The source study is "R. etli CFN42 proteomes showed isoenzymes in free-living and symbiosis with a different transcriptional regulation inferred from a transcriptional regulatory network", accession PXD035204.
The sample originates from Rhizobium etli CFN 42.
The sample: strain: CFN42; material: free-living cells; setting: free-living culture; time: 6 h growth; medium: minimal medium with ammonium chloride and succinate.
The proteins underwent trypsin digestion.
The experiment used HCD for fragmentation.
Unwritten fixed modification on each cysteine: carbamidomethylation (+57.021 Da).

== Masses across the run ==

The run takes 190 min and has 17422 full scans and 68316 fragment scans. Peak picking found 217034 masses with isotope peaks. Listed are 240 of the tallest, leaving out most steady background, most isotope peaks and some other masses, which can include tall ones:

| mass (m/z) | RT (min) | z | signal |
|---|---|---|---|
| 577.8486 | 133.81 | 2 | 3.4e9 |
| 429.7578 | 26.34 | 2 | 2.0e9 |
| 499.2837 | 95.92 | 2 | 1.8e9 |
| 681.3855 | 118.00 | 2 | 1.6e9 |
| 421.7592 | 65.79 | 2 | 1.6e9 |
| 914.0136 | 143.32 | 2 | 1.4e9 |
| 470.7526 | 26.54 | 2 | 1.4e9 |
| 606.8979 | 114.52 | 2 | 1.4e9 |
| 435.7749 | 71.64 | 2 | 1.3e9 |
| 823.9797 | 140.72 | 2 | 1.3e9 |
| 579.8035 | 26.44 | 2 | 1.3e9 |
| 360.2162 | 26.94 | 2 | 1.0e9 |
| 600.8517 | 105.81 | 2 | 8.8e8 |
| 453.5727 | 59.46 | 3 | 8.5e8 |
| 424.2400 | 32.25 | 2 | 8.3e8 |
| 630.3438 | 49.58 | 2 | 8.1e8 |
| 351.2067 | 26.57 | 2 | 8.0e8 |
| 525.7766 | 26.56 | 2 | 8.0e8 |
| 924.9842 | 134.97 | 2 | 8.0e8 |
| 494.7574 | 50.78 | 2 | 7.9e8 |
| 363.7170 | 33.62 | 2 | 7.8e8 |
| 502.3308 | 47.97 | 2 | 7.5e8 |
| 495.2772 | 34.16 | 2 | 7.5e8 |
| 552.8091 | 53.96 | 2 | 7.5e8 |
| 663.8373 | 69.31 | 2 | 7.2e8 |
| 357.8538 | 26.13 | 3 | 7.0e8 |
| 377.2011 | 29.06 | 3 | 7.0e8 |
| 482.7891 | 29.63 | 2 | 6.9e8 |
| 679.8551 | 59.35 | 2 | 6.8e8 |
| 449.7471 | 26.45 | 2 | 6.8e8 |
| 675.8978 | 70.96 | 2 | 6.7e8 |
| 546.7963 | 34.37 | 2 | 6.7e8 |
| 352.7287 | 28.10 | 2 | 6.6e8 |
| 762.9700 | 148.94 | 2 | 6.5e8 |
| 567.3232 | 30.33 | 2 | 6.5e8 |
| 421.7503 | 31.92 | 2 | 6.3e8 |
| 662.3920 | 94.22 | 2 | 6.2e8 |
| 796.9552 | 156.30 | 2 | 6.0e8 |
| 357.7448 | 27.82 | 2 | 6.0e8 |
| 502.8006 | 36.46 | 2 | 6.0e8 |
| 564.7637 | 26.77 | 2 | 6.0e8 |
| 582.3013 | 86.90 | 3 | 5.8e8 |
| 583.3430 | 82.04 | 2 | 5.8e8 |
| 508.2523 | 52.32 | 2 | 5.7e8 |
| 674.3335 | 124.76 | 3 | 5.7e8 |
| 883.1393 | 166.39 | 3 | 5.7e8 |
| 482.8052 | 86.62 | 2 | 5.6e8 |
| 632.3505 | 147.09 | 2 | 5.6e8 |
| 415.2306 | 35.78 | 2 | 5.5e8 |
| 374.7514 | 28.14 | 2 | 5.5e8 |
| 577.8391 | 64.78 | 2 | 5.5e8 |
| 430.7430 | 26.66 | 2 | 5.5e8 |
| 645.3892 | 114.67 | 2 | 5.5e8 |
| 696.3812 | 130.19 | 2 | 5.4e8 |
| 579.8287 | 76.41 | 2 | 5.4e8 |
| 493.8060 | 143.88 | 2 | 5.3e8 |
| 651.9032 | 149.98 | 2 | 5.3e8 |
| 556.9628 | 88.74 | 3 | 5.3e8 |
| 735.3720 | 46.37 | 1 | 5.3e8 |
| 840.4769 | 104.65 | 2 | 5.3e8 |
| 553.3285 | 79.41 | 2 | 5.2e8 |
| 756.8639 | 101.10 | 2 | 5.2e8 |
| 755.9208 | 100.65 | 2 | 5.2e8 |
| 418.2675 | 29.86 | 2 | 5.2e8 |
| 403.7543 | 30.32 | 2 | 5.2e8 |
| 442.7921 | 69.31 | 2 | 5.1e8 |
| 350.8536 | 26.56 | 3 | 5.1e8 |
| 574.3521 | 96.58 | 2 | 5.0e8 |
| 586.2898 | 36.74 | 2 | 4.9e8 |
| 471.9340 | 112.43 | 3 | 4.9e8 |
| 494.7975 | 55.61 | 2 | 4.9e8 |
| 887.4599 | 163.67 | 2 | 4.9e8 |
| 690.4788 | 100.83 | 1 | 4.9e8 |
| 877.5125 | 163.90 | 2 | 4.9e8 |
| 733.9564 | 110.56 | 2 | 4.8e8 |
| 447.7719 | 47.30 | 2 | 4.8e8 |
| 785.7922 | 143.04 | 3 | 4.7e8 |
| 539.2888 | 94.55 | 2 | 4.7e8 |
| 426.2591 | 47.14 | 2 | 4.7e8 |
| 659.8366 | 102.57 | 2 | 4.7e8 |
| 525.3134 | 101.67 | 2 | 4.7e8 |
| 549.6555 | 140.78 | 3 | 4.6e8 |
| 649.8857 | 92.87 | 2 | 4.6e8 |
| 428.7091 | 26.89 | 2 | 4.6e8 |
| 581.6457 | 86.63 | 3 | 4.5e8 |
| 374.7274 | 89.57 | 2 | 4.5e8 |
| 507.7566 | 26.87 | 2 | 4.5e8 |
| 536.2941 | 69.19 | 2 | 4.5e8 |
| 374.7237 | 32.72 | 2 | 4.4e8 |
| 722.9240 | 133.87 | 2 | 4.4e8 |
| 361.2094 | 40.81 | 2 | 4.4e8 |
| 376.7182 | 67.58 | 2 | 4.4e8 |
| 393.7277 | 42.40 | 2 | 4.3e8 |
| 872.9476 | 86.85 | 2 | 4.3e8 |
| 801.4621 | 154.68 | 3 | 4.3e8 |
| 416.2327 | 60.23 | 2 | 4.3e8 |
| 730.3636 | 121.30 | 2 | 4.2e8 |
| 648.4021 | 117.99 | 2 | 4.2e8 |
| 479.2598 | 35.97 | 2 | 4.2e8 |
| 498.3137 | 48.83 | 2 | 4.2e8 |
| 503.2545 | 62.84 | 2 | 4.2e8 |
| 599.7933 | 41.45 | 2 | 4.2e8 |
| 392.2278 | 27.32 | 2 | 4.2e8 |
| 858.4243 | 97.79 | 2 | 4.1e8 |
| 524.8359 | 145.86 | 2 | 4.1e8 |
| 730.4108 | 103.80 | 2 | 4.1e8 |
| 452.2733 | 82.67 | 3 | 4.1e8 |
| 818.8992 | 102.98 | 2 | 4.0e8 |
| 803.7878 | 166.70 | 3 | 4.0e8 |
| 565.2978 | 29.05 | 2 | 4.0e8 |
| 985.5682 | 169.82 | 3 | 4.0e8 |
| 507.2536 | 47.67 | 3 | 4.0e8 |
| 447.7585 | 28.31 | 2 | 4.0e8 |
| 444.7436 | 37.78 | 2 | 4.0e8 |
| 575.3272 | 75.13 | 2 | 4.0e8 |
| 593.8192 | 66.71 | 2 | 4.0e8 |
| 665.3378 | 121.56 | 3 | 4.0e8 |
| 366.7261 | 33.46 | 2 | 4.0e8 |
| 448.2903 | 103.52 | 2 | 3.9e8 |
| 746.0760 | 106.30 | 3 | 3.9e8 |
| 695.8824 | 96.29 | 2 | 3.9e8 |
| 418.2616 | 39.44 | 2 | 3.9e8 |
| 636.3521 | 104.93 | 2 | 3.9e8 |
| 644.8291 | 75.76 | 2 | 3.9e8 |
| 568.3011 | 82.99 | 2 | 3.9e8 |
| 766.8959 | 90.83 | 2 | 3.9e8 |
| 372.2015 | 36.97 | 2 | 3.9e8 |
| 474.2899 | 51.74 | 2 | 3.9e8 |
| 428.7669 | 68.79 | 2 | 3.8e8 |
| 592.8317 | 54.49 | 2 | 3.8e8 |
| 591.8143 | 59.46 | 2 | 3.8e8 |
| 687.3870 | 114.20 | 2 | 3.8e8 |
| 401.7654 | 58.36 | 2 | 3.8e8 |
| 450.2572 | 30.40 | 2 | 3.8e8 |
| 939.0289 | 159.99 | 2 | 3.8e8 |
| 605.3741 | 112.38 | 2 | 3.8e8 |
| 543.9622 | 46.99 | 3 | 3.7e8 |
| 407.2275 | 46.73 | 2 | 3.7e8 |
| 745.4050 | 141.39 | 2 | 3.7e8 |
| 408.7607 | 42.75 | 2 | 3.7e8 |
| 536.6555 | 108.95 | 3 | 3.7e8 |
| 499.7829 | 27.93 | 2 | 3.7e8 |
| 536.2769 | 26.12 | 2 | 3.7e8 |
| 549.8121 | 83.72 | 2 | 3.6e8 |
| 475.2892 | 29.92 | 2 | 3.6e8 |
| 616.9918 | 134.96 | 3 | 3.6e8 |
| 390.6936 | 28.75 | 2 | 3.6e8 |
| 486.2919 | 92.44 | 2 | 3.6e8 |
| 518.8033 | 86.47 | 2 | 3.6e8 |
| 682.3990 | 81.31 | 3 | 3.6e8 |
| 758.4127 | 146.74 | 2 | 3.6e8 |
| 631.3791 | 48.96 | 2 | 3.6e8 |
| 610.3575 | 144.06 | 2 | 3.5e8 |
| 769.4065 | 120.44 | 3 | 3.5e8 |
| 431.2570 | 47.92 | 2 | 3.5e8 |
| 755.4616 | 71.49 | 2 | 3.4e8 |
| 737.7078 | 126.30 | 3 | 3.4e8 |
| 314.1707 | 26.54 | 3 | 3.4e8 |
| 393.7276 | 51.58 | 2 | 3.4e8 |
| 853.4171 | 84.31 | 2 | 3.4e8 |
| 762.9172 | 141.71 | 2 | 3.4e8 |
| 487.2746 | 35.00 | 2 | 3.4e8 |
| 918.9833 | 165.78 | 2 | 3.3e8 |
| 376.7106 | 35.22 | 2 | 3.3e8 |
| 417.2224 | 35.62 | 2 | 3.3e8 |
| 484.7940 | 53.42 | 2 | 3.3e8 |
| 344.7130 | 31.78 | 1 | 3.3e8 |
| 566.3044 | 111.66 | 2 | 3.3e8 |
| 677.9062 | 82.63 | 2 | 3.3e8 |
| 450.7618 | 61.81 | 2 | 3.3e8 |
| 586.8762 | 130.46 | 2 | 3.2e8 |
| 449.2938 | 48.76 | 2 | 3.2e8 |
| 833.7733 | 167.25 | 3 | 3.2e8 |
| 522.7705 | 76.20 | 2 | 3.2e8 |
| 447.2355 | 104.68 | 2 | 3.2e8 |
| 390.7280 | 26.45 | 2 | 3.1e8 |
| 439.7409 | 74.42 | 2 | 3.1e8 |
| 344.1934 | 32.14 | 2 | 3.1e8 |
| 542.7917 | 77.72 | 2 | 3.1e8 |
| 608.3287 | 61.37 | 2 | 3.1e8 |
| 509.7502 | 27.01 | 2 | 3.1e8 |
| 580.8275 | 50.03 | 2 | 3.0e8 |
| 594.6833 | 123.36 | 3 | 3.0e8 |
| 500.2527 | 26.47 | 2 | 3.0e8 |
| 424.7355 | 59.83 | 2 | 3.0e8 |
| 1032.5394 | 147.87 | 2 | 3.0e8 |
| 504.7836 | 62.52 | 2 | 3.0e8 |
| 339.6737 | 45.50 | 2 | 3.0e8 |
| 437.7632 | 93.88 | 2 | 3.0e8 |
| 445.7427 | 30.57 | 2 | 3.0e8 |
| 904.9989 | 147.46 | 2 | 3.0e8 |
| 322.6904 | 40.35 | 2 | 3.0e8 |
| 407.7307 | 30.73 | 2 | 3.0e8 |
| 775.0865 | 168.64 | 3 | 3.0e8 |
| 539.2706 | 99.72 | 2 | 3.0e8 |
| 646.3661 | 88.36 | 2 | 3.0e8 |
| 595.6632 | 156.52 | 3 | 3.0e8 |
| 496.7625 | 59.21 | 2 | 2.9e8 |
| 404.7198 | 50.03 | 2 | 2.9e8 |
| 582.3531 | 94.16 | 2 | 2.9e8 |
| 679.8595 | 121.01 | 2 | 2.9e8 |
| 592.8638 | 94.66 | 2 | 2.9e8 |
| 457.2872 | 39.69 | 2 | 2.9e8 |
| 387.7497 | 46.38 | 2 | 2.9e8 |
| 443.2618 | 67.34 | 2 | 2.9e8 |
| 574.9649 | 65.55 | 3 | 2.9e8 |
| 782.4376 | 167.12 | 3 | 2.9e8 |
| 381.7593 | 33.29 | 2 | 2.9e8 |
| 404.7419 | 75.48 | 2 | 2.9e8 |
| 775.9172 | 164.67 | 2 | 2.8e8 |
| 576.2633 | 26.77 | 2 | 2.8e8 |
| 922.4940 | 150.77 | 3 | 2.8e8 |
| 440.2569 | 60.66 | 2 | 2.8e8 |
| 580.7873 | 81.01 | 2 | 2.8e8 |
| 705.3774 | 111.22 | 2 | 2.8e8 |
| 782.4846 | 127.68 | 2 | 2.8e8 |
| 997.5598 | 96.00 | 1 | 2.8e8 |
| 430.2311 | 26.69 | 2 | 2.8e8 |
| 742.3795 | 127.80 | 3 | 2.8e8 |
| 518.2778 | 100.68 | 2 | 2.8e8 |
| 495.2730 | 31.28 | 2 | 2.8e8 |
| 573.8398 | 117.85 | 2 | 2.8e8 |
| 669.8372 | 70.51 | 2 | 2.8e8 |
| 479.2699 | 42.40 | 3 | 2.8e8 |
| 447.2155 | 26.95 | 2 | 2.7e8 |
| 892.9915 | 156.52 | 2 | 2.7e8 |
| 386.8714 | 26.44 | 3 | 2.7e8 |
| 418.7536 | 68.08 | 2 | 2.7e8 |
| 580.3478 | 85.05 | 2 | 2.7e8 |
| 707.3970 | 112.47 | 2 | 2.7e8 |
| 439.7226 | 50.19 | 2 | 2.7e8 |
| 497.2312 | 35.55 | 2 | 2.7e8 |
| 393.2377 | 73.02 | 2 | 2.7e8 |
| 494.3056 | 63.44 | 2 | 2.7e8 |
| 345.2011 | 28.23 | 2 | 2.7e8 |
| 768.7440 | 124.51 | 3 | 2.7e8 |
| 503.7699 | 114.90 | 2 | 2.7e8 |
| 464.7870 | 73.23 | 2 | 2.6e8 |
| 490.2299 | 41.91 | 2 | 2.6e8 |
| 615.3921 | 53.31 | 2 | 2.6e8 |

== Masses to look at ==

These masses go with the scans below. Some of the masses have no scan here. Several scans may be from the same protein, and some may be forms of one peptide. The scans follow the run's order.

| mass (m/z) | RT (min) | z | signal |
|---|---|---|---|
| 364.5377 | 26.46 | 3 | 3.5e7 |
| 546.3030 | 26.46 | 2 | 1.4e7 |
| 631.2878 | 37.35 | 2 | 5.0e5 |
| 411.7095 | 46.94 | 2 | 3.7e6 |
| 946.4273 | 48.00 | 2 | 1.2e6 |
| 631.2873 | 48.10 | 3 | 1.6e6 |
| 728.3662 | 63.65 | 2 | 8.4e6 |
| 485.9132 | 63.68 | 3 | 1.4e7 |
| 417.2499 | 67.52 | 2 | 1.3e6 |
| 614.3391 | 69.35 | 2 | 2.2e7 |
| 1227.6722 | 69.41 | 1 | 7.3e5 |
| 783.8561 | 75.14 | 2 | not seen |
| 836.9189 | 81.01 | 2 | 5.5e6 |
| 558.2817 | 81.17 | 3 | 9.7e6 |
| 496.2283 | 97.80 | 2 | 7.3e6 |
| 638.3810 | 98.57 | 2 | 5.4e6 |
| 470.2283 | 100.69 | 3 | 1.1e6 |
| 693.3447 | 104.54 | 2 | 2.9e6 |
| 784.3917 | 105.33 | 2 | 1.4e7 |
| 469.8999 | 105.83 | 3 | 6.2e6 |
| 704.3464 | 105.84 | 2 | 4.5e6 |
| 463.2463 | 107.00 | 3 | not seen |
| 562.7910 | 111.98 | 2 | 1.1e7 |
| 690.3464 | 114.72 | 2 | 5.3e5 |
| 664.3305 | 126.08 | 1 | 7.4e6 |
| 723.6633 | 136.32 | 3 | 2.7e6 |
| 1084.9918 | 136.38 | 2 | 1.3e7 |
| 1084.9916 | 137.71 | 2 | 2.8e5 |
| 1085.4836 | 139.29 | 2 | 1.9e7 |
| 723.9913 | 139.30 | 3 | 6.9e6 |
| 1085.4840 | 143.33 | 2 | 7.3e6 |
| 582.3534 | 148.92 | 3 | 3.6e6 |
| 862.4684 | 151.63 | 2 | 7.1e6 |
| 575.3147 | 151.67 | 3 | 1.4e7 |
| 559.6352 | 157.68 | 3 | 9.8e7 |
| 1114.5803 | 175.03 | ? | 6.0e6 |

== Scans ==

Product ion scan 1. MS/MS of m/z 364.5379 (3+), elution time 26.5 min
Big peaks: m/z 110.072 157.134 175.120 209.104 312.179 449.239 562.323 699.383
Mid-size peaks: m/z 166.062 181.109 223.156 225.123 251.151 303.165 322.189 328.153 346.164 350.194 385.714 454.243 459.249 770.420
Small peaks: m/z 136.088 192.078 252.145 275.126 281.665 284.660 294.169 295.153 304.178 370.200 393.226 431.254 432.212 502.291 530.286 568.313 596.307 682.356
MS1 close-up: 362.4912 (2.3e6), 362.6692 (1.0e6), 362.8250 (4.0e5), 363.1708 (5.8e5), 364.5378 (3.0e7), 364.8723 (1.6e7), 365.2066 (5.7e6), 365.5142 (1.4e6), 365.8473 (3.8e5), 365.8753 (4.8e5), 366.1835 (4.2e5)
Sequence: AIHAHIHHR (0.99)
Peak identities: 110.072 imm(H); 157.134 a2; 175.120 y1; 181.109 internal HA-CO; 209.104 internal HA; 223.156 internal IH-CO; 225.123 y3++; 251.151 internal IH; 275.126 internal HH; 281.665 y4++; 294.169 y2-H2O; 295.153 y2-NH3; 303.165 y7+++; 304.178 b3-H2O; 312.179 y2; 322.189 b3; 346.164 internal HAH; 350.194 y5++; 385.714 y6++; 393.226 b4; 432.212 y3-NH3; 449.239 y3; 454.243 y7++; 459.249 b8++; 502.291 a5; 530.286 b5; 562.323 y4; 682.356 y5-NH3; 699.383 y5; 770.420 y6

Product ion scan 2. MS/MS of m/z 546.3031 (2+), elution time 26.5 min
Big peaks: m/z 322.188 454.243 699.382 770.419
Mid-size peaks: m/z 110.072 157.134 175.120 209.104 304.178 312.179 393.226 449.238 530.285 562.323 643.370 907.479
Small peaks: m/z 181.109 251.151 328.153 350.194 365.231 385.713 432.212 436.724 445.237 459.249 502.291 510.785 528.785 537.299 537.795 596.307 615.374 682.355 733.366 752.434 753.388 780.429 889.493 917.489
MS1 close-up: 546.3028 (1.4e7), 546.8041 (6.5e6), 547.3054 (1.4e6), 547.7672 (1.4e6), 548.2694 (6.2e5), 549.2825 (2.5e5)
Same neutral mass as scan 1, in a different charge state and at about the same time. Shared peaks include that scan's y2, y3, y4, y5, y5++, y6, y6++ and y7++.
Sequence: AIHAHIHHR (0.99)
Peak identities: 110.072 imm(H); 157.134 a2; 175.120 y1; 181.109 internal HA-CO; 209.104 internal HA; 251.151 internal IH; 304.178 b3-H2O; 312.179 y2; 322.188 b3; 350.194 y5++; 365.231 a4; 385.713 y6++; 393.226 b4; 432.212 y3-NH3; 449.238 y3; 454.243 y7++; 459.249 b8++; 502.291 a5; 510.785 y8++; 530.285 b5; 537.299 prec-H2O++; 537.795 prec-NH3++; 562.323 y4; 615.374 a6; 643.370 b6; 682.355 y5-NH3; 699.382 y5; 752.434 a7; 753.388 y6-NH3; 770.419 y6; 780.429 b7; 889.493 a8; 907.479 y7; 917.489 b8

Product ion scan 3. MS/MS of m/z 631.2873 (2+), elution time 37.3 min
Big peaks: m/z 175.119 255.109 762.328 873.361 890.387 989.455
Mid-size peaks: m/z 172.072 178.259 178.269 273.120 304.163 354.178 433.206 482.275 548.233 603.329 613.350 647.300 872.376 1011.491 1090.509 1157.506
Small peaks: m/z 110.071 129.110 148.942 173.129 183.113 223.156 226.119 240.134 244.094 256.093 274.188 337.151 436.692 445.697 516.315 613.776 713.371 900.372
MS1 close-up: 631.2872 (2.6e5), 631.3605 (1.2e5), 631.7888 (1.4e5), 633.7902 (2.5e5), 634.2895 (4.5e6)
Sequence: NGTVQDVDEER (0.99)
Peak identities: 172.072 b2; 175.119 y1; 244.094 internal QD; 255.109 b3-H2O; 256.093 b3-NH3; 273.120 b3; 304.163 y2; 354.178 b4-H2O; 433.206 y3; 436.692 y7-H2O++; 445.697 y7++; 548.233 y4; 647.300 y5; 762.328 y6; 872.376 y7-H2O; 873.361 y7-NH3; 890.387 y7; 989.455 y8; 1090.509 y9

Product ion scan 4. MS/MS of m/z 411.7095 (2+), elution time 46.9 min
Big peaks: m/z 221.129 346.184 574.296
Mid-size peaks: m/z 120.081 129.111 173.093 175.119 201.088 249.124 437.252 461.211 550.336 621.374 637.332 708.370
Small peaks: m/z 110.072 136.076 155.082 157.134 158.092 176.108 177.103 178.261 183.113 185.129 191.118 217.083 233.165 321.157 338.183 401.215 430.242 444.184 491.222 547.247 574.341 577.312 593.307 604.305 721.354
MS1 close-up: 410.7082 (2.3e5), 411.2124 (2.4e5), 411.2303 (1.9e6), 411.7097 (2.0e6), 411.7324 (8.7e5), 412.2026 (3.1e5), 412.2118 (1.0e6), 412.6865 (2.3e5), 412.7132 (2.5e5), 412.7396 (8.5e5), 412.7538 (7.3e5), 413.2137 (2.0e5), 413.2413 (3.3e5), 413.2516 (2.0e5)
Sequence: TFIN[+0.9840]GNR (0.98)
Peak identities: 120.081 imm(F); 158.092 y1-NH3; 175.119 y1; 221.129 a2; 249.124 b2; 346.184 y3; 444.184 y4-NH3; 461.211 y4; 574.296 y5

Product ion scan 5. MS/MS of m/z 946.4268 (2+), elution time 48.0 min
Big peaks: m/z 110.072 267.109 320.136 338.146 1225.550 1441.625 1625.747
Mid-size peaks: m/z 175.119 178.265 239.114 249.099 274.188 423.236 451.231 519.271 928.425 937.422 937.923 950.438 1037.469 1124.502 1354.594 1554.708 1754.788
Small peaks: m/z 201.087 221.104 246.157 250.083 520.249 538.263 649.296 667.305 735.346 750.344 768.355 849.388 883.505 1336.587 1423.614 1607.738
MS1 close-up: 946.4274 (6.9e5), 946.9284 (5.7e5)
Sequence: HEALSETSSTNSECLAR (0.99)
Peak identities: 110.072 imm(H); 175.119 y1; 201.087 internal EA; 239.114 a2; 246.157 y2; 249.099 b2-H2O; 267.109 b2; 320.136 b3-H2O; 338.146 b3; 423.236 a4; 451.231 b4; 519.271 y4; 520.249 b5-H2O; 538.263 b5; 649.296 b6-H2O; 667.305 b6; 735.346 y6; 750.344 b7-H2O; 768.355 b7; 849.388 y7; 937.422 prec-H2O++; 937.923 prec-NH3++; 950.438 y8; 1037.469 y9; 1124.502 y10; 1225.550 y11; 1336.587 y12-H2O; 1354.594 y12; 1423.614 y13-H2O; 1441.625 y13; 1554.708 y14; 1607.738 y15-H2O; 1625.747 y15; 1754.788 y16

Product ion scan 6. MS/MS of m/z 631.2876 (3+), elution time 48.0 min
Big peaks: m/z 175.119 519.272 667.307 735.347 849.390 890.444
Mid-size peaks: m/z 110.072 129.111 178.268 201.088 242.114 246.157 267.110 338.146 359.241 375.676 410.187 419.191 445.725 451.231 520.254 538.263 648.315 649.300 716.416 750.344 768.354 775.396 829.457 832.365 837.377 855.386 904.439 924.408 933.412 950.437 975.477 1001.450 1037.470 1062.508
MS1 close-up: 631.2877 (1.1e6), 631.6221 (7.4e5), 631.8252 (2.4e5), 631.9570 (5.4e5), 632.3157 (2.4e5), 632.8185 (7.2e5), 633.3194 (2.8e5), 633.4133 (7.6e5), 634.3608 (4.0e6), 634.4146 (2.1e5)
Same neutral mass as scan 5, in a different charge state and at about the same time. Shared peaks include scan 5's b7, y1, y2, y4, y6, y7, y8 and y9.
Sequence: HEALSETSSTNSECLAR (0.99)
Peak identities: 110.072 imm(H); 175.119 y1; 201.088 internal EA; 246.157 y2; 267.110 b2; 338.146 b3; 359.241 y3; 375.676 b7-H2O++; 419.191 b8-H2O++; 451.231 b4; 519.272 y4; 520.254 b5-H2O; 538.263 b5; 648.315 y5; 649.300 b6-H2O; 667.307 b6; 735.347 y6; 750.344 b7-H2O; 768.354 b7; 832.365 y7-NH3; 837.377 b8-H2O; 849.390 y7; 855.386 b8; 924.408 b9-H2O; 933.412 y8-NH3; 950.437 y8; 1037.470 y9

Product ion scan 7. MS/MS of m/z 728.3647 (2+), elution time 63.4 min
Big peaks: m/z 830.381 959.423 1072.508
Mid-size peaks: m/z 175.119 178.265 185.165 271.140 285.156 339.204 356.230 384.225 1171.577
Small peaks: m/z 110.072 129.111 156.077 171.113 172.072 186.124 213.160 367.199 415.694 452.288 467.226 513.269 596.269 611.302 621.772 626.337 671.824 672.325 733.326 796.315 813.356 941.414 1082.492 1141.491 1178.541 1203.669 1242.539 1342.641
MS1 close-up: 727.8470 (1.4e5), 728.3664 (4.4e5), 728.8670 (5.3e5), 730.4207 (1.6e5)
Sequence: IGNVIEPHEYER (0.99)
Peak identities: 110.072 imm(H); 171.113 b2; 172.072 internal GN; 175.119 y1; 185.165 internal VI-CO; 213.160 internal VI; 271.140 internal GNV; 285.156 b3; 356.230 a4; 367.199 b4-NH3; 384.225 b4; 415.694 y6++; 467.226 y3; 596.269 y4; 671.824 y11++; 672.325 y11++ M+1; 733.326 y5; 813.356 y6-NH3; 830.381 y6; 941.414 y7-H2O; 959.423 y7; 1072.508 y8; 1171.577 y9; 1342.641 y11

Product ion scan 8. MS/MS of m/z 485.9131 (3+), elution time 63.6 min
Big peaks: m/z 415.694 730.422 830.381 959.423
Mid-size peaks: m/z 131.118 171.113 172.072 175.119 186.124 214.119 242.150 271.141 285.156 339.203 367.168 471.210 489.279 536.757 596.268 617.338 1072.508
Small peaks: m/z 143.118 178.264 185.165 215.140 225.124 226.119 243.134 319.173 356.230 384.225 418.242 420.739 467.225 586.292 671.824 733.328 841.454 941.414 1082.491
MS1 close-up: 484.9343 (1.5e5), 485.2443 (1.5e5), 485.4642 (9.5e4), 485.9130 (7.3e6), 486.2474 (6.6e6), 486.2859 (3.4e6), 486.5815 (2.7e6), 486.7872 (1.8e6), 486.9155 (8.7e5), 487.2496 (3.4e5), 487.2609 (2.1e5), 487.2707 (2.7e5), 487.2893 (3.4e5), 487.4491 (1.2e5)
Same neutral mass as scan 7, at another charge and at about the same time. Recurring here: scan 7's y3, y4, y5, y6, y6++, y7, y8 and y11++.
Sequence: IGNVIEPHEYER (0.99)
Peak identities: 143.118 a2; 171.113 b2; 172.072 internal GN; 175.119 y1; 186.124 internal NV-CO; 214.119 internal NV; 215.140 internal IE-CO; 225.124 internal IE-H2O; 243.134 internal IE; 271.141 internal GNV; 285.156 b3; 356.230 a4; 367.168 y5++; 384.225 b4; 415.694 y6++; 467.225 y3; 471.210 y7-H2O++; 536.757 y8++; 586.292 y9++; 596.268 y4; 671.824 y11++; 733.328 y5; 830.381 y6; 941.414 y7-H2O; 959.423 y7; 1072.508 y8
Probable second peptide in the scan: LQLQAVGSR, charge 2, m/z 486.29; its peaks: 242.150 b2; 319.173 y3; 418.242 y4; 489.279 y5; 617.338 y6; 730.422 y7

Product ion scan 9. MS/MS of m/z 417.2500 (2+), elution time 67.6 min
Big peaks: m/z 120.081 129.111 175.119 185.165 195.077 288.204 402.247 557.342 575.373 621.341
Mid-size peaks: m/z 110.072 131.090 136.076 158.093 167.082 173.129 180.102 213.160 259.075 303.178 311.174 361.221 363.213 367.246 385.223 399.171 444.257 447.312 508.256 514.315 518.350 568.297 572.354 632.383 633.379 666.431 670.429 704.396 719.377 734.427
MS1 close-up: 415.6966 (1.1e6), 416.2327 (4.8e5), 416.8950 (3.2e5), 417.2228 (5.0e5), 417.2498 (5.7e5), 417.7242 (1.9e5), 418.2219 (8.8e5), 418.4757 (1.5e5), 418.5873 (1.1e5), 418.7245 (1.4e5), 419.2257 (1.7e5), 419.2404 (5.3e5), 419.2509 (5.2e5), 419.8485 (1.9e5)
Sequence: VLLM[+15.9949]VSR (0.60) or VILM[+15.9949]VSR (0.35)
The sequence fits with Ile and with Leu.
Peak identities (best match): 158.093 y1-NH3; 175.119 y1; 185.165 a2; 213.160 b2; 311.174 y5++; 361.221 y3; 444.257 y4-CH4SO; 508.256 y4; 557.342 y5-CH4SO; 572.354 b5; 621.341 y5; 670.429 y6-CH4SO; 734.427 y6

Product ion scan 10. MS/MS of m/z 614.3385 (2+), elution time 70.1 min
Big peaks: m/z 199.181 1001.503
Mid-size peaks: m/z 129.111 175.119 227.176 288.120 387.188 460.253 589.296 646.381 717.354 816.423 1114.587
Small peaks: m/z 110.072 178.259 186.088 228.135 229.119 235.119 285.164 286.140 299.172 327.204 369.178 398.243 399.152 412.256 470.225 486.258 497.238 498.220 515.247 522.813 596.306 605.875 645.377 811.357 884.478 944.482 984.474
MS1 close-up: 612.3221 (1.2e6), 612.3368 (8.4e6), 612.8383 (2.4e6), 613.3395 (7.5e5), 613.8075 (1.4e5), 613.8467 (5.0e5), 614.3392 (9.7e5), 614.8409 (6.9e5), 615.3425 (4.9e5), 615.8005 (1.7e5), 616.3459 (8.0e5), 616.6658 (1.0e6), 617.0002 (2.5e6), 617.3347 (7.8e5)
Sequence: ILGQVQEGVER (0.99)
Peak identities: 175.119 y1; 186.088 internal GQ; 199.181 a2; 227.176 b2; 228.135 internal QV; 229.119 internal VE; 286.140 internal EGV; 299.172 internal LGQ; 398.243 internal LGQV; 412.256 b4; 460.253 y4; 589.296 y5; 717.354 y6; 816.423 y7; 944.482 y8; 984.474 y9-NH3; 1001.503 y9; 1114.587 y10

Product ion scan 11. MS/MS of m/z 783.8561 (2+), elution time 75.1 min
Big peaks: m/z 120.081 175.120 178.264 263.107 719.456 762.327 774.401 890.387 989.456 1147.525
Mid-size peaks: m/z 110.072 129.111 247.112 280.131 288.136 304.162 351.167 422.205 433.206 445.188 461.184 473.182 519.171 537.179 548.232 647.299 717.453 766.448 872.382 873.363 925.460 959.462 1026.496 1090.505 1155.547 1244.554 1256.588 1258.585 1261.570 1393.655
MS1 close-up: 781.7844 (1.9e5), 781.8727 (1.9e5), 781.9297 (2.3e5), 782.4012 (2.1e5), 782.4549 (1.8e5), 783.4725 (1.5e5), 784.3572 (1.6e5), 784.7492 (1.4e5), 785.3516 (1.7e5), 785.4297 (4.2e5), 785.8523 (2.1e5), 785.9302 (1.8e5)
Against scan 3, the neutral mass is about 305.14 Da heavier. Shared peaks include scan 3's y2, y3, y4, y5, y6, y7, y8 and y9.
Sequence: ASFNGTVQDVDEER (0.99)
Peak identities: 120.081 imm(F); 175.120 y1; 288.136 b3-H2O; 304.162 y2; 433.206 y3; 548.232 y4; 647.299 y5; 762.327 y6; 872.382 y7-H2O; 873.363 y7-NH3; 890.387 y7; 989.456 y8; 1090.505 y9; 1147.525 y10; 1261.570 y11

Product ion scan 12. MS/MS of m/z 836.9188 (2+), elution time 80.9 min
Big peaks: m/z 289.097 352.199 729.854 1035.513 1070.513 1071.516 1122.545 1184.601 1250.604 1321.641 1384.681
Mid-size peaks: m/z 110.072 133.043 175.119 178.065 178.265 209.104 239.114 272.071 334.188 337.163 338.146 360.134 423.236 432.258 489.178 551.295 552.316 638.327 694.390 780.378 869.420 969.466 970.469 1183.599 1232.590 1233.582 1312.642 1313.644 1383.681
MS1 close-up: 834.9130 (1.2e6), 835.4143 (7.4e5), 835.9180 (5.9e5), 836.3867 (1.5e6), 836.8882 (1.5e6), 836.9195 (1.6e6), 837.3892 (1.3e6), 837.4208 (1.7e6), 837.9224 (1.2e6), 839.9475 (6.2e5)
Sequence: ITHAQSPEDYVSIGR (0.99)
Peak identities: 110.072 imm(H); 175.119 y1; 209.104 internal HA; 239.114 internal TH; 334.188 b3-H2O; 337.163 internal HAQ; 352.199 b3; 423.236 b4; 432.258 y4; 551.295 b5; 638.327 b6; 694.390 y6; 729.854 y13++; 780.378 y14++; 1035.513 y9; 1122.545 y10; 1232.590 y11-H2O; 1233.582 y11-NH3; 1250.604 y11; 1321.641 y12
Probable second peptide in the scan: CQAEITTNSDYTIR, charge 2, m/z 836.39; its peaks: 289.097 b2; 360.134 b3; 489.178 b4; 552.316 y4; 969.466 y8; 1070.513 y9; 1183.599 y10; 1312.642 y11; 1383.681 y12

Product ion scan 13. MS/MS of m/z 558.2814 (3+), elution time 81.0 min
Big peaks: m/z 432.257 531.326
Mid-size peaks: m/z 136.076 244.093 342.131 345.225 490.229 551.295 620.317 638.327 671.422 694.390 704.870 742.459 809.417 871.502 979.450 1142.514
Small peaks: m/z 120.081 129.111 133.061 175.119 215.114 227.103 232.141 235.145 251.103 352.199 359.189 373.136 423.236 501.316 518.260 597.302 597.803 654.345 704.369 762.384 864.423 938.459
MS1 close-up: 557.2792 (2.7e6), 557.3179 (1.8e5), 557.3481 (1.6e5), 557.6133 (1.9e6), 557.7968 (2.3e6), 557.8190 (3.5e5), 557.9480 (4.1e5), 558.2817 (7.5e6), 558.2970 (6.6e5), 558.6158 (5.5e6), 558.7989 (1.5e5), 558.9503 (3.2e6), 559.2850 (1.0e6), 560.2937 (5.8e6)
Same neutral mass as scan 12, at another charge and at about the same time. Shared peaks include that scan's b3, b4, b5, b6, y1, y4 and y6.
Sequence: ITHAQSPEDYVSIGR (0.99)
Peak identities: 136.076 imm(Y); 175.119 y1; 215.114 y2-NH3; 227.103 internal PE; 232.141 y2; 342.131 internal PED; 345.225 y3; 352.199 b3; 359.189 b7-H2O++; 423.236 b4; 432.257 y4; 490.229 b9++; 518.260 y9++; 531.326 y5; 551.295 b5; 620.317 b6-H2O; 638.327 b6; 694.390 y6; 809.417 y7; 864.423 b8; 938.459 y8; 979.450 b9; 1142.514 b10

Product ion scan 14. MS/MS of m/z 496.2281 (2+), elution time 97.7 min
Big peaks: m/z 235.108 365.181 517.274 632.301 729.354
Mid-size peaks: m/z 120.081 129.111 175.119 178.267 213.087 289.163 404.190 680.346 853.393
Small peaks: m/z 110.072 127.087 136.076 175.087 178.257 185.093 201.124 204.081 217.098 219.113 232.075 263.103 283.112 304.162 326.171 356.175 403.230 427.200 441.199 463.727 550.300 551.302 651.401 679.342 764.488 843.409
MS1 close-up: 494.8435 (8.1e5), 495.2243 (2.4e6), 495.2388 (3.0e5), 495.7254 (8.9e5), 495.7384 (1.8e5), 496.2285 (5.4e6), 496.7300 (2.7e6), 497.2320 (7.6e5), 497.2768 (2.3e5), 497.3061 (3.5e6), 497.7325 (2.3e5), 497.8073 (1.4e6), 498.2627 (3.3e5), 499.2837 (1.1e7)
Sequence: DFPDLDGGR (0.99)
Peak identities: 120.081 imm(F); 175.119 y1; 185.093 internal PD-CO; 213.087 internal PD; 235.108 a2; 263.103 b2; 289.163 y3; 326.171 internal PDL; 356.175 y7-H2O++; 365.181 y7++; 404.190 y4; 441.199 internal PDLD; 517.274 y5; 632.301 y6; 729.354 y7

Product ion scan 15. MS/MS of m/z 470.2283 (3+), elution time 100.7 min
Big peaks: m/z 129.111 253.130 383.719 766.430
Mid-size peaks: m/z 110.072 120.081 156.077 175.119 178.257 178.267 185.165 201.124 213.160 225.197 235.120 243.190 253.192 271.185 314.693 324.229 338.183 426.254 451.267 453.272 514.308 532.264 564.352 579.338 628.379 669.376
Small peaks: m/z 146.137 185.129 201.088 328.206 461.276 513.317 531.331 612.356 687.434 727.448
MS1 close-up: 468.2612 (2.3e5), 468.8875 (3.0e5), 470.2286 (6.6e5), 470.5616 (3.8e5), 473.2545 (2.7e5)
Sequence: FGHCLN[+0.9840]DLLYR (0.65)
Peak identities: 110.072 imm(H); 120.081 imm(F); 175.119 y1; 338.183 y2; 451.267 y3; 564.352 y4

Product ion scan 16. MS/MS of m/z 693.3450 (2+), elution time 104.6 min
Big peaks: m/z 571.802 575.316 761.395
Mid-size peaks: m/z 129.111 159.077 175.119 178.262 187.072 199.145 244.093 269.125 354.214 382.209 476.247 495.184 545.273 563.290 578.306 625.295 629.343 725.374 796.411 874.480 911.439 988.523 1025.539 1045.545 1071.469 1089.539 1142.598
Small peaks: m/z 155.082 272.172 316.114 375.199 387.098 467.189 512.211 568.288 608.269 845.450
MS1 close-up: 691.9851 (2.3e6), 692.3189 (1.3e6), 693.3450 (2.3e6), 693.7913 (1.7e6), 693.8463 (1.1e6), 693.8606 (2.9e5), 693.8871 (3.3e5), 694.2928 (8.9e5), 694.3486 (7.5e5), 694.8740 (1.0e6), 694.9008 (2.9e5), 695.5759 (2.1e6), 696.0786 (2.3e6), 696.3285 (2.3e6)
Sequence: AGDPGNLWVTAER (0.99)
Peak identities: 155.082 internal PG; 175.119 y1; 244.093 b3; 269.125 internal PGN; 375.199 y3; 382.209 internal PGNL; 476.247 y4; 495.184 b6-NH3; 512.211 b6; 563.290 y10-NH3++; 568.288 internal PGNLW; 571.802 y10++; 575.316 y5; 608.269 b7-NH3; 625.295 b7; 761.395 y6; 874.480 y7; 988.523 y8; 1045.545 y9; 1142.598 y10
Probable second peptide in the scan: DAECDAFGFQAR, charge 2, m/z 693.79; its peaks: 187.072 b2; 316.114 b3; 578.306 y5; 725.374 y6; 796.411 y7; 911.439 y8; 1071.469 y9

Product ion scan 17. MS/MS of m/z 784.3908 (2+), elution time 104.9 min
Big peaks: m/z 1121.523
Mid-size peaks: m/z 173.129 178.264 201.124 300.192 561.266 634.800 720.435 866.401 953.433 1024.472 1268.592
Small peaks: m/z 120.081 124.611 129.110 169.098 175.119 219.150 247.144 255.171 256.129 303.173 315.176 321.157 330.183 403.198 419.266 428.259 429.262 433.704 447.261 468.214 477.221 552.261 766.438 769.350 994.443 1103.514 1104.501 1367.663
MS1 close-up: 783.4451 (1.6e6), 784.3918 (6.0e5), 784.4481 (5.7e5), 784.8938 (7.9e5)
Sequence: TVVFPASPGSYASER (0.99)
Peak identities: 120.081 imm(F); 169.098 internal PA; 173.129 a2; 175.119 y1; 201.124 b2; 219.150 internal VF-CO; 247.144 internal VF; 256.129 internal PAS; 300.192 b3; 403.198 internal FPAS; 419.266 a4; 433.704 y8++; 447.261 b4; 468.214 y9-H2O++; 477.221 y9++; 552.261 y11-H2O++; 561.266 y11++; 634.800 y12++; 769.350 y7; 866.401 y8; 953.433 y9; 1024.472 y10; 1103.514 y11-H2O; 1104.501 y11-NH3; 1121.523 y11; 1268.592 y12; 1367.663 y13

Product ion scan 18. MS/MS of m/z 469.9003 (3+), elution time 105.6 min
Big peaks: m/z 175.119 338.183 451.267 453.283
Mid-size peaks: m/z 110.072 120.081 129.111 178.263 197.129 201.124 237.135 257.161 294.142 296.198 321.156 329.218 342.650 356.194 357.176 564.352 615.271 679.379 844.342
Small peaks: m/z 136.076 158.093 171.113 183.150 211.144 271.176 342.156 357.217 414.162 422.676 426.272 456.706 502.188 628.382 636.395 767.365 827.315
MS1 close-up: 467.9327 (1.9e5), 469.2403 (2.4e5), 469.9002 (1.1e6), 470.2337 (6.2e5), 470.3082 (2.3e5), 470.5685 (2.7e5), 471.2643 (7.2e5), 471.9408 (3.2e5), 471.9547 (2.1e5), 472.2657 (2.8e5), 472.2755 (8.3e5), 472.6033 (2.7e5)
Sequence: FGHCLNDLLYR (0.99)
Peak identities: 110.072 imm(H); 120.081 imm(F); 136.076 imm(Y); 158.093 y1-NH3; 175.119 y1; 321.156 y2-NH3; 338.183 y2; 342.156 b3; 414.162 b7-NH3++; 422.676 b7++; 451.267 y3; 502.188 b4; 564.352 y4; 615.271 b5; 679.379 y5; 827.315 b7-NH3; 844.342 b7

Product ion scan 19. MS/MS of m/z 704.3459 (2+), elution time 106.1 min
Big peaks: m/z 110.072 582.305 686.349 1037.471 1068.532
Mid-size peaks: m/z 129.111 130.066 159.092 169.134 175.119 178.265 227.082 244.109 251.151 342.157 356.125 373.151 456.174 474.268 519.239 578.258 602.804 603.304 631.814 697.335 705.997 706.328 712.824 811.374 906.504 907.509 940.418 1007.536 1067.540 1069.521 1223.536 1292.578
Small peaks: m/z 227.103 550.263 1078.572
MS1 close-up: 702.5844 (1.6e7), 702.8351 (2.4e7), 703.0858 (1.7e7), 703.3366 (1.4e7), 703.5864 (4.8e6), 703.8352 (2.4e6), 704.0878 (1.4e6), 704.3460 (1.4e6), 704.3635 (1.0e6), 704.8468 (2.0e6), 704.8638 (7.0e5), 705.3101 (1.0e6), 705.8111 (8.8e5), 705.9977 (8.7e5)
Sequence: FGHCLNDLLYR (0.90)
Peak identities: 110.072 imm(H); 175.119 y1; 342.157 b3; 906.504 y7
Probable second peptide in the scan: WGEPENDPYFR, charge 2, m/z 705.31; its peaks: 244.109 b2; 373.151 b3; 582.305 y4; 697.335 y5; 811.374 y6; 940.418 y7; 1037.471 y8; 1223.536 y10

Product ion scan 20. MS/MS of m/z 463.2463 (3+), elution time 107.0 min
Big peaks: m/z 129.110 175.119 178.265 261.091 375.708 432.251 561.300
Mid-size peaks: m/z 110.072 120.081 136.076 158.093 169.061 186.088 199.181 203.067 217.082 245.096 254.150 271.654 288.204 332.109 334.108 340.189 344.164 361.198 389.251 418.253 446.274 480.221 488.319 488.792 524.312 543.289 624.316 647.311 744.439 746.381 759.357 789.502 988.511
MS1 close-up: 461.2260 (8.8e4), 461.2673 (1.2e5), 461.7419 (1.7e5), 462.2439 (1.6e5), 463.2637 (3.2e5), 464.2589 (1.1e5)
Sequence: ANLTDEAYHLIK (0.90)
Peak identities: 110.072 imm(H); 136.076 imm(Y); 158.093 a2; 169.061 b2-NH3; 186.088 b2; 744.439 y6; 988.511 y8

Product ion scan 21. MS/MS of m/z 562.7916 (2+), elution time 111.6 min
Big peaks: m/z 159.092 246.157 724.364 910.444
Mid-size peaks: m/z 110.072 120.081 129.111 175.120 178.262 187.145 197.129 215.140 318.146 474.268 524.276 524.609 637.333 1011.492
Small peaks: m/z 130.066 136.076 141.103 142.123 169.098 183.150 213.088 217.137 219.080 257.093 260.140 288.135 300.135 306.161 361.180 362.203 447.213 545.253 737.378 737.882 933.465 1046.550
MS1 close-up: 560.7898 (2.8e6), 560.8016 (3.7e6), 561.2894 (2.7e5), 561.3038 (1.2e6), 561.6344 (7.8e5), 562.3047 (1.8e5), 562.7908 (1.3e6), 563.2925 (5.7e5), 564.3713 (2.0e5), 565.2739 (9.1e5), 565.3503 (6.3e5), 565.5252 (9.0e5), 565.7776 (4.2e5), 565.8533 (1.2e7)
Sequence: ITWSYIDAR (0.99)
Peak identities: 136.076 imm(Y); 159.092 imm(W); 175.120 y1; 187.145 a2; 197.129 b2-H2O; 215.140 b2; 246.157 y2; 260.140 internal TW-CO; 288.135 internal TW; 361.180 y3; 447.213 y7-NH3++; 474.268 y4; 637.333 y5; 724.364 y6; 910.444 y7; 1011.492 y8

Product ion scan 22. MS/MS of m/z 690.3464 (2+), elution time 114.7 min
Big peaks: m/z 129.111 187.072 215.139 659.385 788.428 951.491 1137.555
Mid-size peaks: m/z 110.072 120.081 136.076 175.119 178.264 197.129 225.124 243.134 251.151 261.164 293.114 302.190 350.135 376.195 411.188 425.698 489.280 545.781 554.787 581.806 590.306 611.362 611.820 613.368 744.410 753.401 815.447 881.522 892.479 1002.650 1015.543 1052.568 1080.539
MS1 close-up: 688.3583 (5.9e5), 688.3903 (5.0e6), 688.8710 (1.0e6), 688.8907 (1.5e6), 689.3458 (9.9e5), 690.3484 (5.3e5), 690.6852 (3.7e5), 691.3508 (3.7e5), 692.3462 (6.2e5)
Sequence: EIGEYEGLLSNR (0.99)
Peak identities: 136.076 imm(Y); 175.119 y1; 187.072 internal GE; 215.139 a2; 225.124 b2-H2O; 243.134 b2; 293.114 internal EY; 350.135 internal GEY; 376.195 y3; 411.188 b4-H2O; 489.280 y4; 659.385 y6; 788.428 y7; 951.491 y8; 1080.539 y9; 1137.555 y10

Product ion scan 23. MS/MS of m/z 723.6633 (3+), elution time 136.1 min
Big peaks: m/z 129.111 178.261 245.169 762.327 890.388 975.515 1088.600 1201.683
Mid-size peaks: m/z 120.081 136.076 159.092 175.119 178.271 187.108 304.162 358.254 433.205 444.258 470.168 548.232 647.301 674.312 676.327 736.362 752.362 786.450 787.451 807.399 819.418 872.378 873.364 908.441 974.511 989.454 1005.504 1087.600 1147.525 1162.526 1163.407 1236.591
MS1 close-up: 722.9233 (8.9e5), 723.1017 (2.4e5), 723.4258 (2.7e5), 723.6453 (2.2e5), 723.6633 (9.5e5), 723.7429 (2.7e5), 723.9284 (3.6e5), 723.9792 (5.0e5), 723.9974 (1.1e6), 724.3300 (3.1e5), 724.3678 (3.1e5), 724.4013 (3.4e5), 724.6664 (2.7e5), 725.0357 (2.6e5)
Against scan 11, the neutral mass is about 602.27 Da heavier. Recurring here: scan 11's y2, y3, y4, y5, y6, y7, y8 and y10.
Sequence: VSDGPFASFNGTVQDVDEER (0.99)
Peak identities: 120.081 imm(F); 175.119 y1; 187.108 b2; 304.162 y2; 433.205 y3; 548.232 y4; 647.301 y5; 674.312 b7; 762.327 y6; 872.378 y7-H2O; 873.364 y7-NH3; 890.388 y7; 989.454 y8; 1147.525 y10; 1162.526 b12-H2O

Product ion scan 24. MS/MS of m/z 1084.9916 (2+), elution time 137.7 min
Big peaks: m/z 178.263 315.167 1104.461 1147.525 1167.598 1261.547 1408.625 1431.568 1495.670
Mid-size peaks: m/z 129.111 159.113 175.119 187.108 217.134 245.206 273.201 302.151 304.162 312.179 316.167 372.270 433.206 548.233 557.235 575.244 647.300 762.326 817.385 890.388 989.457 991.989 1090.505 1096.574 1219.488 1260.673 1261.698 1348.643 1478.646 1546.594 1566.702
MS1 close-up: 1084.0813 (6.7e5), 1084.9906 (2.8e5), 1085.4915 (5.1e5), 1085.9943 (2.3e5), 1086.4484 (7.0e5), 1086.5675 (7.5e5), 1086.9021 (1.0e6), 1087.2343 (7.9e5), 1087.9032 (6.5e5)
The same neutral mass as scan 23, in a different charge state, but 2 min later. Recurring here: that scan's y2, y3, y4, y5, y6, y7, y8 and y10.
Sequence: VSDGPFASFNGTVQDVDEER (0.99)
Peak identities: 159.113 a2; 175.119 y1; 187.108 b2; 302.151 internal GPF; 304.162 y2; 316.167 internal PFA; 433.206 y3; 548.233 y4; 647.300 y5; 762.326 y6; 890.388 y7; 989.457 y8; 1090.505 y9; 1147.525 y10; 1408.625 y12; 1478.646 y13-NH3; 1495.670 y13; 1566.702 y14

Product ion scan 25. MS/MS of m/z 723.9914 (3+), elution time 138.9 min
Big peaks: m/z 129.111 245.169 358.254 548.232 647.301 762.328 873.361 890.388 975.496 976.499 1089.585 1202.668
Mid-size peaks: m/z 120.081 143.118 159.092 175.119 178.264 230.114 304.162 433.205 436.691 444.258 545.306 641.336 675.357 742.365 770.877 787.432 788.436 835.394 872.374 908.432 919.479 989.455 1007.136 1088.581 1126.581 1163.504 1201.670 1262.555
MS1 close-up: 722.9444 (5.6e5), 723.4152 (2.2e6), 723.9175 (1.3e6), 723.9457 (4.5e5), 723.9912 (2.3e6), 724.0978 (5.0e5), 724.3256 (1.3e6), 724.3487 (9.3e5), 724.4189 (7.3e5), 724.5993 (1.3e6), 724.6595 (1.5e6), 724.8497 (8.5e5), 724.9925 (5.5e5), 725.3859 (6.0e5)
Against scan 24, the neutral mass is about 0.98 Da heavier. Recurring here: scan 24's y1, y2, y3, y4, y5, y6, y7 and y8.
Sequence: VSDGPFASFN[+0.9840]GTVQDVDEER (0.85)
Peak identities: 120.081 imm(F); 175.119 y1; 304.162 y2; 433.205 y3; 436.691 y7-H2O++; 548.232 y4; 647.301 y5; 762.328 y6; 872.374 y7-H2O; 873.361 y7-NH3; 890.388 y7; 989.455 y8; 1163.504 b12-H2O; 1262.555 y11

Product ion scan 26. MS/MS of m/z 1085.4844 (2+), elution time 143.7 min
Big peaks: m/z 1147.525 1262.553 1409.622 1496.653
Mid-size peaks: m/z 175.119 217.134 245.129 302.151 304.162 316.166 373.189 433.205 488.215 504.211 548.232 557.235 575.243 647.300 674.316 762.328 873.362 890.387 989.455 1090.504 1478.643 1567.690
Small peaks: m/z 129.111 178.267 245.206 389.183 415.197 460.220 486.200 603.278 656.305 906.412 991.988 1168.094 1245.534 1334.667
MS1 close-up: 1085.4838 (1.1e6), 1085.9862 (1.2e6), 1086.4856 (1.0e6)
Same neutral mass as scan 25, in a different charge state, but 5 min later. Shared peaks include that scan's y2, y3, y4, y5, y6, y7, y8 and y11.
Sequence: VSDGPFASFN[+0.9840]GTVQDVDEER (0.99)
Peak identities: 175.119 y1; 217.134 internal PF-CO; 245.129 internal PF; 302.151 internal GPF; 304.162 y2; 316.166 internal PFA; 373.189 internal GPFA; 415.197 y3-H2O; 433.205 y3; 548.232 y4; 603.278 b6; 647.300 y5; 656.305 b7-H2O; 674.316 b7; 762.328 y6; 873.362 y7-NH3; 890.387 y7; 906.412 y16++; 989.455 y8; 1090.504 y9; 1147.525 y10; 1245.534 y11-NH3; 1262.553 y11; 1409.622 y12; 1478.643 y13-H2O; 1496.653 y13; 1567.690 y14

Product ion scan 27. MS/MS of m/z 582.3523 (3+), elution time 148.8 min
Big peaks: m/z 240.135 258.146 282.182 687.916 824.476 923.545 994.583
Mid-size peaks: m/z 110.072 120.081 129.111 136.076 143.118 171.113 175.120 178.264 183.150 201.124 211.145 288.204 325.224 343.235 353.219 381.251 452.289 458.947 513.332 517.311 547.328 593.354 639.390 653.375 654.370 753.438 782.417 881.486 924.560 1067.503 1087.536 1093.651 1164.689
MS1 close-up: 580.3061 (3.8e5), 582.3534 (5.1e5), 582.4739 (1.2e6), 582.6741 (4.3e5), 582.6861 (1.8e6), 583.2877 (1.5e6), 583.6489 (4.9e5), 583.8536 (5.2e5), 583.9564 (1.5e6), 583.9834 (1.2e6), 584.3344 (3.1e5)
Sequence: LGSLPLAVAVAVHQTIR (0.99)
Peak identities: 110.072 imm(H); 143.118 a2; 171.113 b2; 175.120 y1; 183.150 internal LP-CO; 201.124 internal SL; 211.145 internal LP; 240.135 b3-H2O; 258.146 b3; 282.182 internal PLA; 288.204 y2; 353.219 b4-H2O; 381.251 internal PLAV; 452.289 internal PLAVA; 517.311 y4; 547.328 y10++; 639.390 y12++; 654.370 y5; 687.916 y13++; 753.438 y6; 824.476 y7; 923.545 y8; 994.583 y9; 1093.651 y10; 1164.689 y11

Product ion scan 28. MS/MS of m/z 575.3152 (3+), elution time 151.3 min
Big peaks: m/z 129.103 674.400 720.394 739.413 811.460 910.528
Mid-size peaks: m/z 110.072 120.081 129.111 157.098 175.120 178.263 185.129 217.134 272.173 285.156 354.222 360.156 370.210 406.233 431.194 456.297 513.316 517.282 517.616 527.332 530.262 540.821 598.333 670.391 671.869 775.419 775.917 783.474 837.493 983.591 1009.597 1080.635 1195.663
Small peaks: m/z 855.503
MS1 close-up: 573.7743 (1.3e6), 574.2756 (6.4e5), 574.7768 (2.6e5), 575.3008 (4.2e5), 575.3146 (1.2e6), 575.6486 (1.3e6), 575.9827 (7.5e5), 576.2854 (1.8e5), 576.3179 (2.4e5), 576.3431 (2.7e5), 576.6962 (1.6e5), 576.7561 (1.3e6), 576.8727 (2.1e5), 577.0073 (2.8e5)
Sequence: GVQPFDAVVHFAAIPR (0.99)
Peak identities: 110.072 imm(H); 120.081 imm(F); 129.103 a2; 157.098 b2; 175.120 y1; 185.129 internal AI; 272.173 y2; 285.156 b3; 360.156 internal PFD; 406.233 y7++; 431.194 internal PFDA; 456.297 y4; 527.332 y5; 530.262 internal PFDAV; 540.821 y10++; 598.333 y11++; 671.869 y12++; 674.400 y6; 720.394 y13++; 775.419 b15++; 775.917 y14-NH3++; 811.460 y7; 910.528 y8; 1009.597 y9; 1080.635 y10; 1195.663 y11

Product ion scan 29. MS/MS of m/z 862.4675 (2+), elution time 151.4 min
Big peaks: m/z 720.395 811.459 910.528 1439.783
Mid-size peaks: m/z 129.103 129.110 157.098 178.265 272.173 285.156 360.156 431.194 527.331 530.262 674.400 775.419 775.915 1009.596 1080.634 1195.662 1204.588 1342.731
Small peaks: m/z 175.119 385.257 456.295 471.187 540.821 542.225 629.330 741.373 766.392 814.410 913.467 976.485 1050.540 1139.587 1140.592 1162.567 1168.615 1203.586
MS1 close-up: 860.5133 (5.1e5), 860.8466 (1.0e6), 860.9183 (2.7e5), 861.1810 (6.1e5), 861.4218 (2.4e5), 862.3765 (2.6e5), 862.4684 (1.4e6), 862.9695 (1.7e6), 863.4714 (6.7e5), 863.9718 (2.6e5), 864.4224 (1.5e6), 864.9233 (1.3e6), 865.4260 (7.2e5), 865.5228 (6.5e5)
Same neutral mass as scan 28, in a different charge state and at about the same time. Recurring here: that scan's y6, y7, y8, y9, y10, y10++, y11 and y13++.
Sequence: GVQPFDAVVHFAAIPR (0.99)
Peak identities: 129.103 a2; 157.098 b2; 175.119 y1; 272.173 y2; 285.156 b3; 360.156 internal PFD; 385.257 y3; 431.194 internal PFDA; 456.295 y4; 527.331 y5; 530.262 internal PFDAV; 540.821 y10++; 629.330 internal PFDAVV; 674.400 y6; 720.395 y13++; 775.419 b15++; 775.915 y14-NH3++; 811.459 y7; 814.410 b8; 910.528 y8; 1009.596 y9; 1050.540 b10; 1080.634 y10; 1195.662 y11; 1342.731 y12; 1439.783 y13

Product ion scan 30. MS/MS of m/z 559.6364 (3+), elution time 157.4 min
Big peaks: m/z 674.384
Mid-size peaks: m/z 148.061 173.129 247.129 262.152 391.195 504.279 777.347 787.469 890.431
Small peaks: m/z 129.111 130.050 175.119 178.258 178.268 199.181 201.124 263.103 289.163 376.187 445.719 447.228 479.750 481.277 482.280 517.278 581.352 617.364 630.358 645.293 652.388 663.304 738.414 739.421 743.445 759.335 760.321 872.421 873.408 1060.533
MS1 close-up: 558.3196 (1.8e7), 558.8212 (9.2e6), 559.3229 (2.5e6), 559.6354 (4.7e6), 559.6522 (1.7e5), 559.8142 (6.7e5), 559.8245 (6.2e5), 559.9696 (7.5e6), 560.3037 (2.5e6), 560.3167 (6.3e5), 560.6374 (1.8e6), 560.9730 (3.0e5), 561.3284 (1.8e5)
Sequence: YALIVGIGINVSVM[+15.9949]PD (0.45)
Peak identities: 617.364 b6; 645.293 y6-H2O; 663.304 y6; 759.335 y7-H2O; 760.321 y7-NH3; 777.347 y7; 787.469 b8; 872.421 y8-H2O; 873.408 y8-NH3; 890.431 y8; 1060.533 y10

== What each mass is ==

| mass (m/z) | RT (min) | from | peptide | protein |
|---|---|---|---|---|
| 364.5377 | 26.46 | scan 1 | AIHAHIHHR | purUch |
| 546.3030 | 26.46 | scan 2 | AIHAHIHHR | purUch |
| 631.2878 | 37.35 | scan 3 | NGTVQDVDEER | nusG |
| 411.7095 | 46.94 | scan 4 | TFIN[+0.9840]GNR | purUch |
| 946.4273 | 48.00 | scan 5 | HEALSETSSTNSECLAR | birA |
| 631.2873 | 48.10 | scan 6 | HEALSETSSTNSECLAR | birA |
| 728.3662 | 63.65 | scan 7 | IGNVIEPHEYER | Pprobable nucleoside-diphosphate-sugar epimerase protein (Q2K9N1) |
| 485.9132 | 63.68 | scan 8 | IGNVIEPHEYER | Pprobable nucleoside-diphosphate-sugar epimerase protein (Q2K9N1) |
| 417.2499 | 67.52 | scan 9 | VLLM[+15.9949]VSR (I or L uncertain) | purUch |
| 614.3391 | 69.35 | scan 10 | ILGQVQEGVER | nusG |
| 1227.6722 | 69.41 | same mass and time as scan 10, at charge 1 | ILGQVQEGVER | nusG |
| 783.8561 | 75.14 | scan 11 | ASFNGTVQDVDEER | nusG |
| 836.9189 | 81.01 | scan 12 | ITHAQSPEDYVSIGR | purUch |
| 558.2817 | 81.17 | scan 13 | ITHAQSPEDYVSIGR | purUch |
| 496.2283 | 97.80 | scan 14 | DFPDLDGGR | Pprobable nucleoside-diphosphate-sugar epimerase protein (Q2K9N1) |
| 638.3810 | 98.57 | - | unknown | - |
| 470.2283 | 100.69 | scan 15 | FGHCLN[+0.9840]DLLYR (uncertain) | purUch, if the peptide is right |
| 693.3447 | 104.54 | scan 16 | AGDPGNLWVTAER | birA |
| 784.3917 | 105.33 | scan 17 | TVVFPASPGSYASER | purUch |
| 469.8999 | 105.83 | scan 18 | FGHCLNDLLYR | purUch |
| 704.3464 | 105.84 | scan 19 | FGHCLNDLLYR | purUch |
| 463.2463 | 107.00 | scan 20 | ANLTDEAYHLIK | nusG |
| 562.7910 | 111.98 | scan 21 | ITWSYIDAR | Pprobable nucleoside-diphosphate-sugar epimerase protein (Q2K9N1) |
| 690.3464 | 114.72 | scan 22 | EIGEYEGLLSNR | Pprobable nucleoside-diphosphate-sugar epimerase protein (Q2K9N1) |
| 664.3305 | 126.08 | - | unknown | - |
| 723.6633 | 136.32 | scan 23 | VSDGPFASFNGTVQDVDEER | nusG |
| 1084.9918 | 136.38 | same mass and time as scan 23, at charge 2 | VSDGPFASFNGTVQDVDEER | nusG |
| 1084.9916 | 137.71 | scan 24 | VSDGPFASFNGTVQDVDEER | nusG |
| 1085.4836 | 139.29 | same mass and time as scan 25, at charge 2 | VSDGPFASFN[+0.9840]GTVQDVDEER | nusG |
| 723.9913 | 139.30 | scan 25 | VSDGPFASFN[+0.9840]GTVQDVDEER | nusG |
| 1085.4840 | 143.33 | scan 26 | VSDGPFASFN[+0.9840]GTVQDVDEER | nusG |
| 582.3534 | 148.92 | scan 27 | LGSLPLAVAVAVHQTIR | birA |
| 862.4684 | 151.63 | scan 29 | GVQPFDAVVHFAAIPR | Pprobable nucleoside-diphosphate-sugar epimerase protein (Q2K9N1) |
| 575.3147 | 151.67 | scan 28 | GVQPFDAVVHFAAIPR | Pprobable nucleoside-diphosphate-sugar epimerase protein (Q2K9N1) |
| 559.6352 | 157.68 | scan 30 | YALIVGIGINVSVM[+15.9949]PD (only a guess) | birA, if the peptide is right |
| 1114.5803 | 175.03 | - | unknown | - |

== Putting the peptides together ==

- Scans 1, 2, 4, 9, 12, 13, 17, 18 and 19: 6 peptides of Formyltetrahydrofolate deformylase (purUch, Q2KDN7). These scans cover residues 88-105, 238-252 and 262-292 of its 294 residues. Scan 15 may belong here too.
- Scans 3, 10, 11, 20, 23, 24, 25 and 26: 5 peptides of Transcription termination/antitermination protein NusG (nusG, Q2K9M9). These scans cover residues 69-80, 106-116 and 131-150 of its 176 residues.
- Scans 5, 6, 16 and 27: 3 peptides of biotin--[biotin carboxyl-carrier protein] ligase (birA, Q2K9R8). These scans cover residues 16-32, 35-47 and 81-97 of its 254 residues. Scan 30 may belong here too.
- Scans 7, 8, 14, 21, 22, 28 and 29: 5 peptides of Pprobable nucleoside-diphosphate-sugar epimerase protein (RHE_CH01659, Q2K9N1). These scans cover residues 64-88, 184-195, 209-217 and 266-277 of its 297 residues.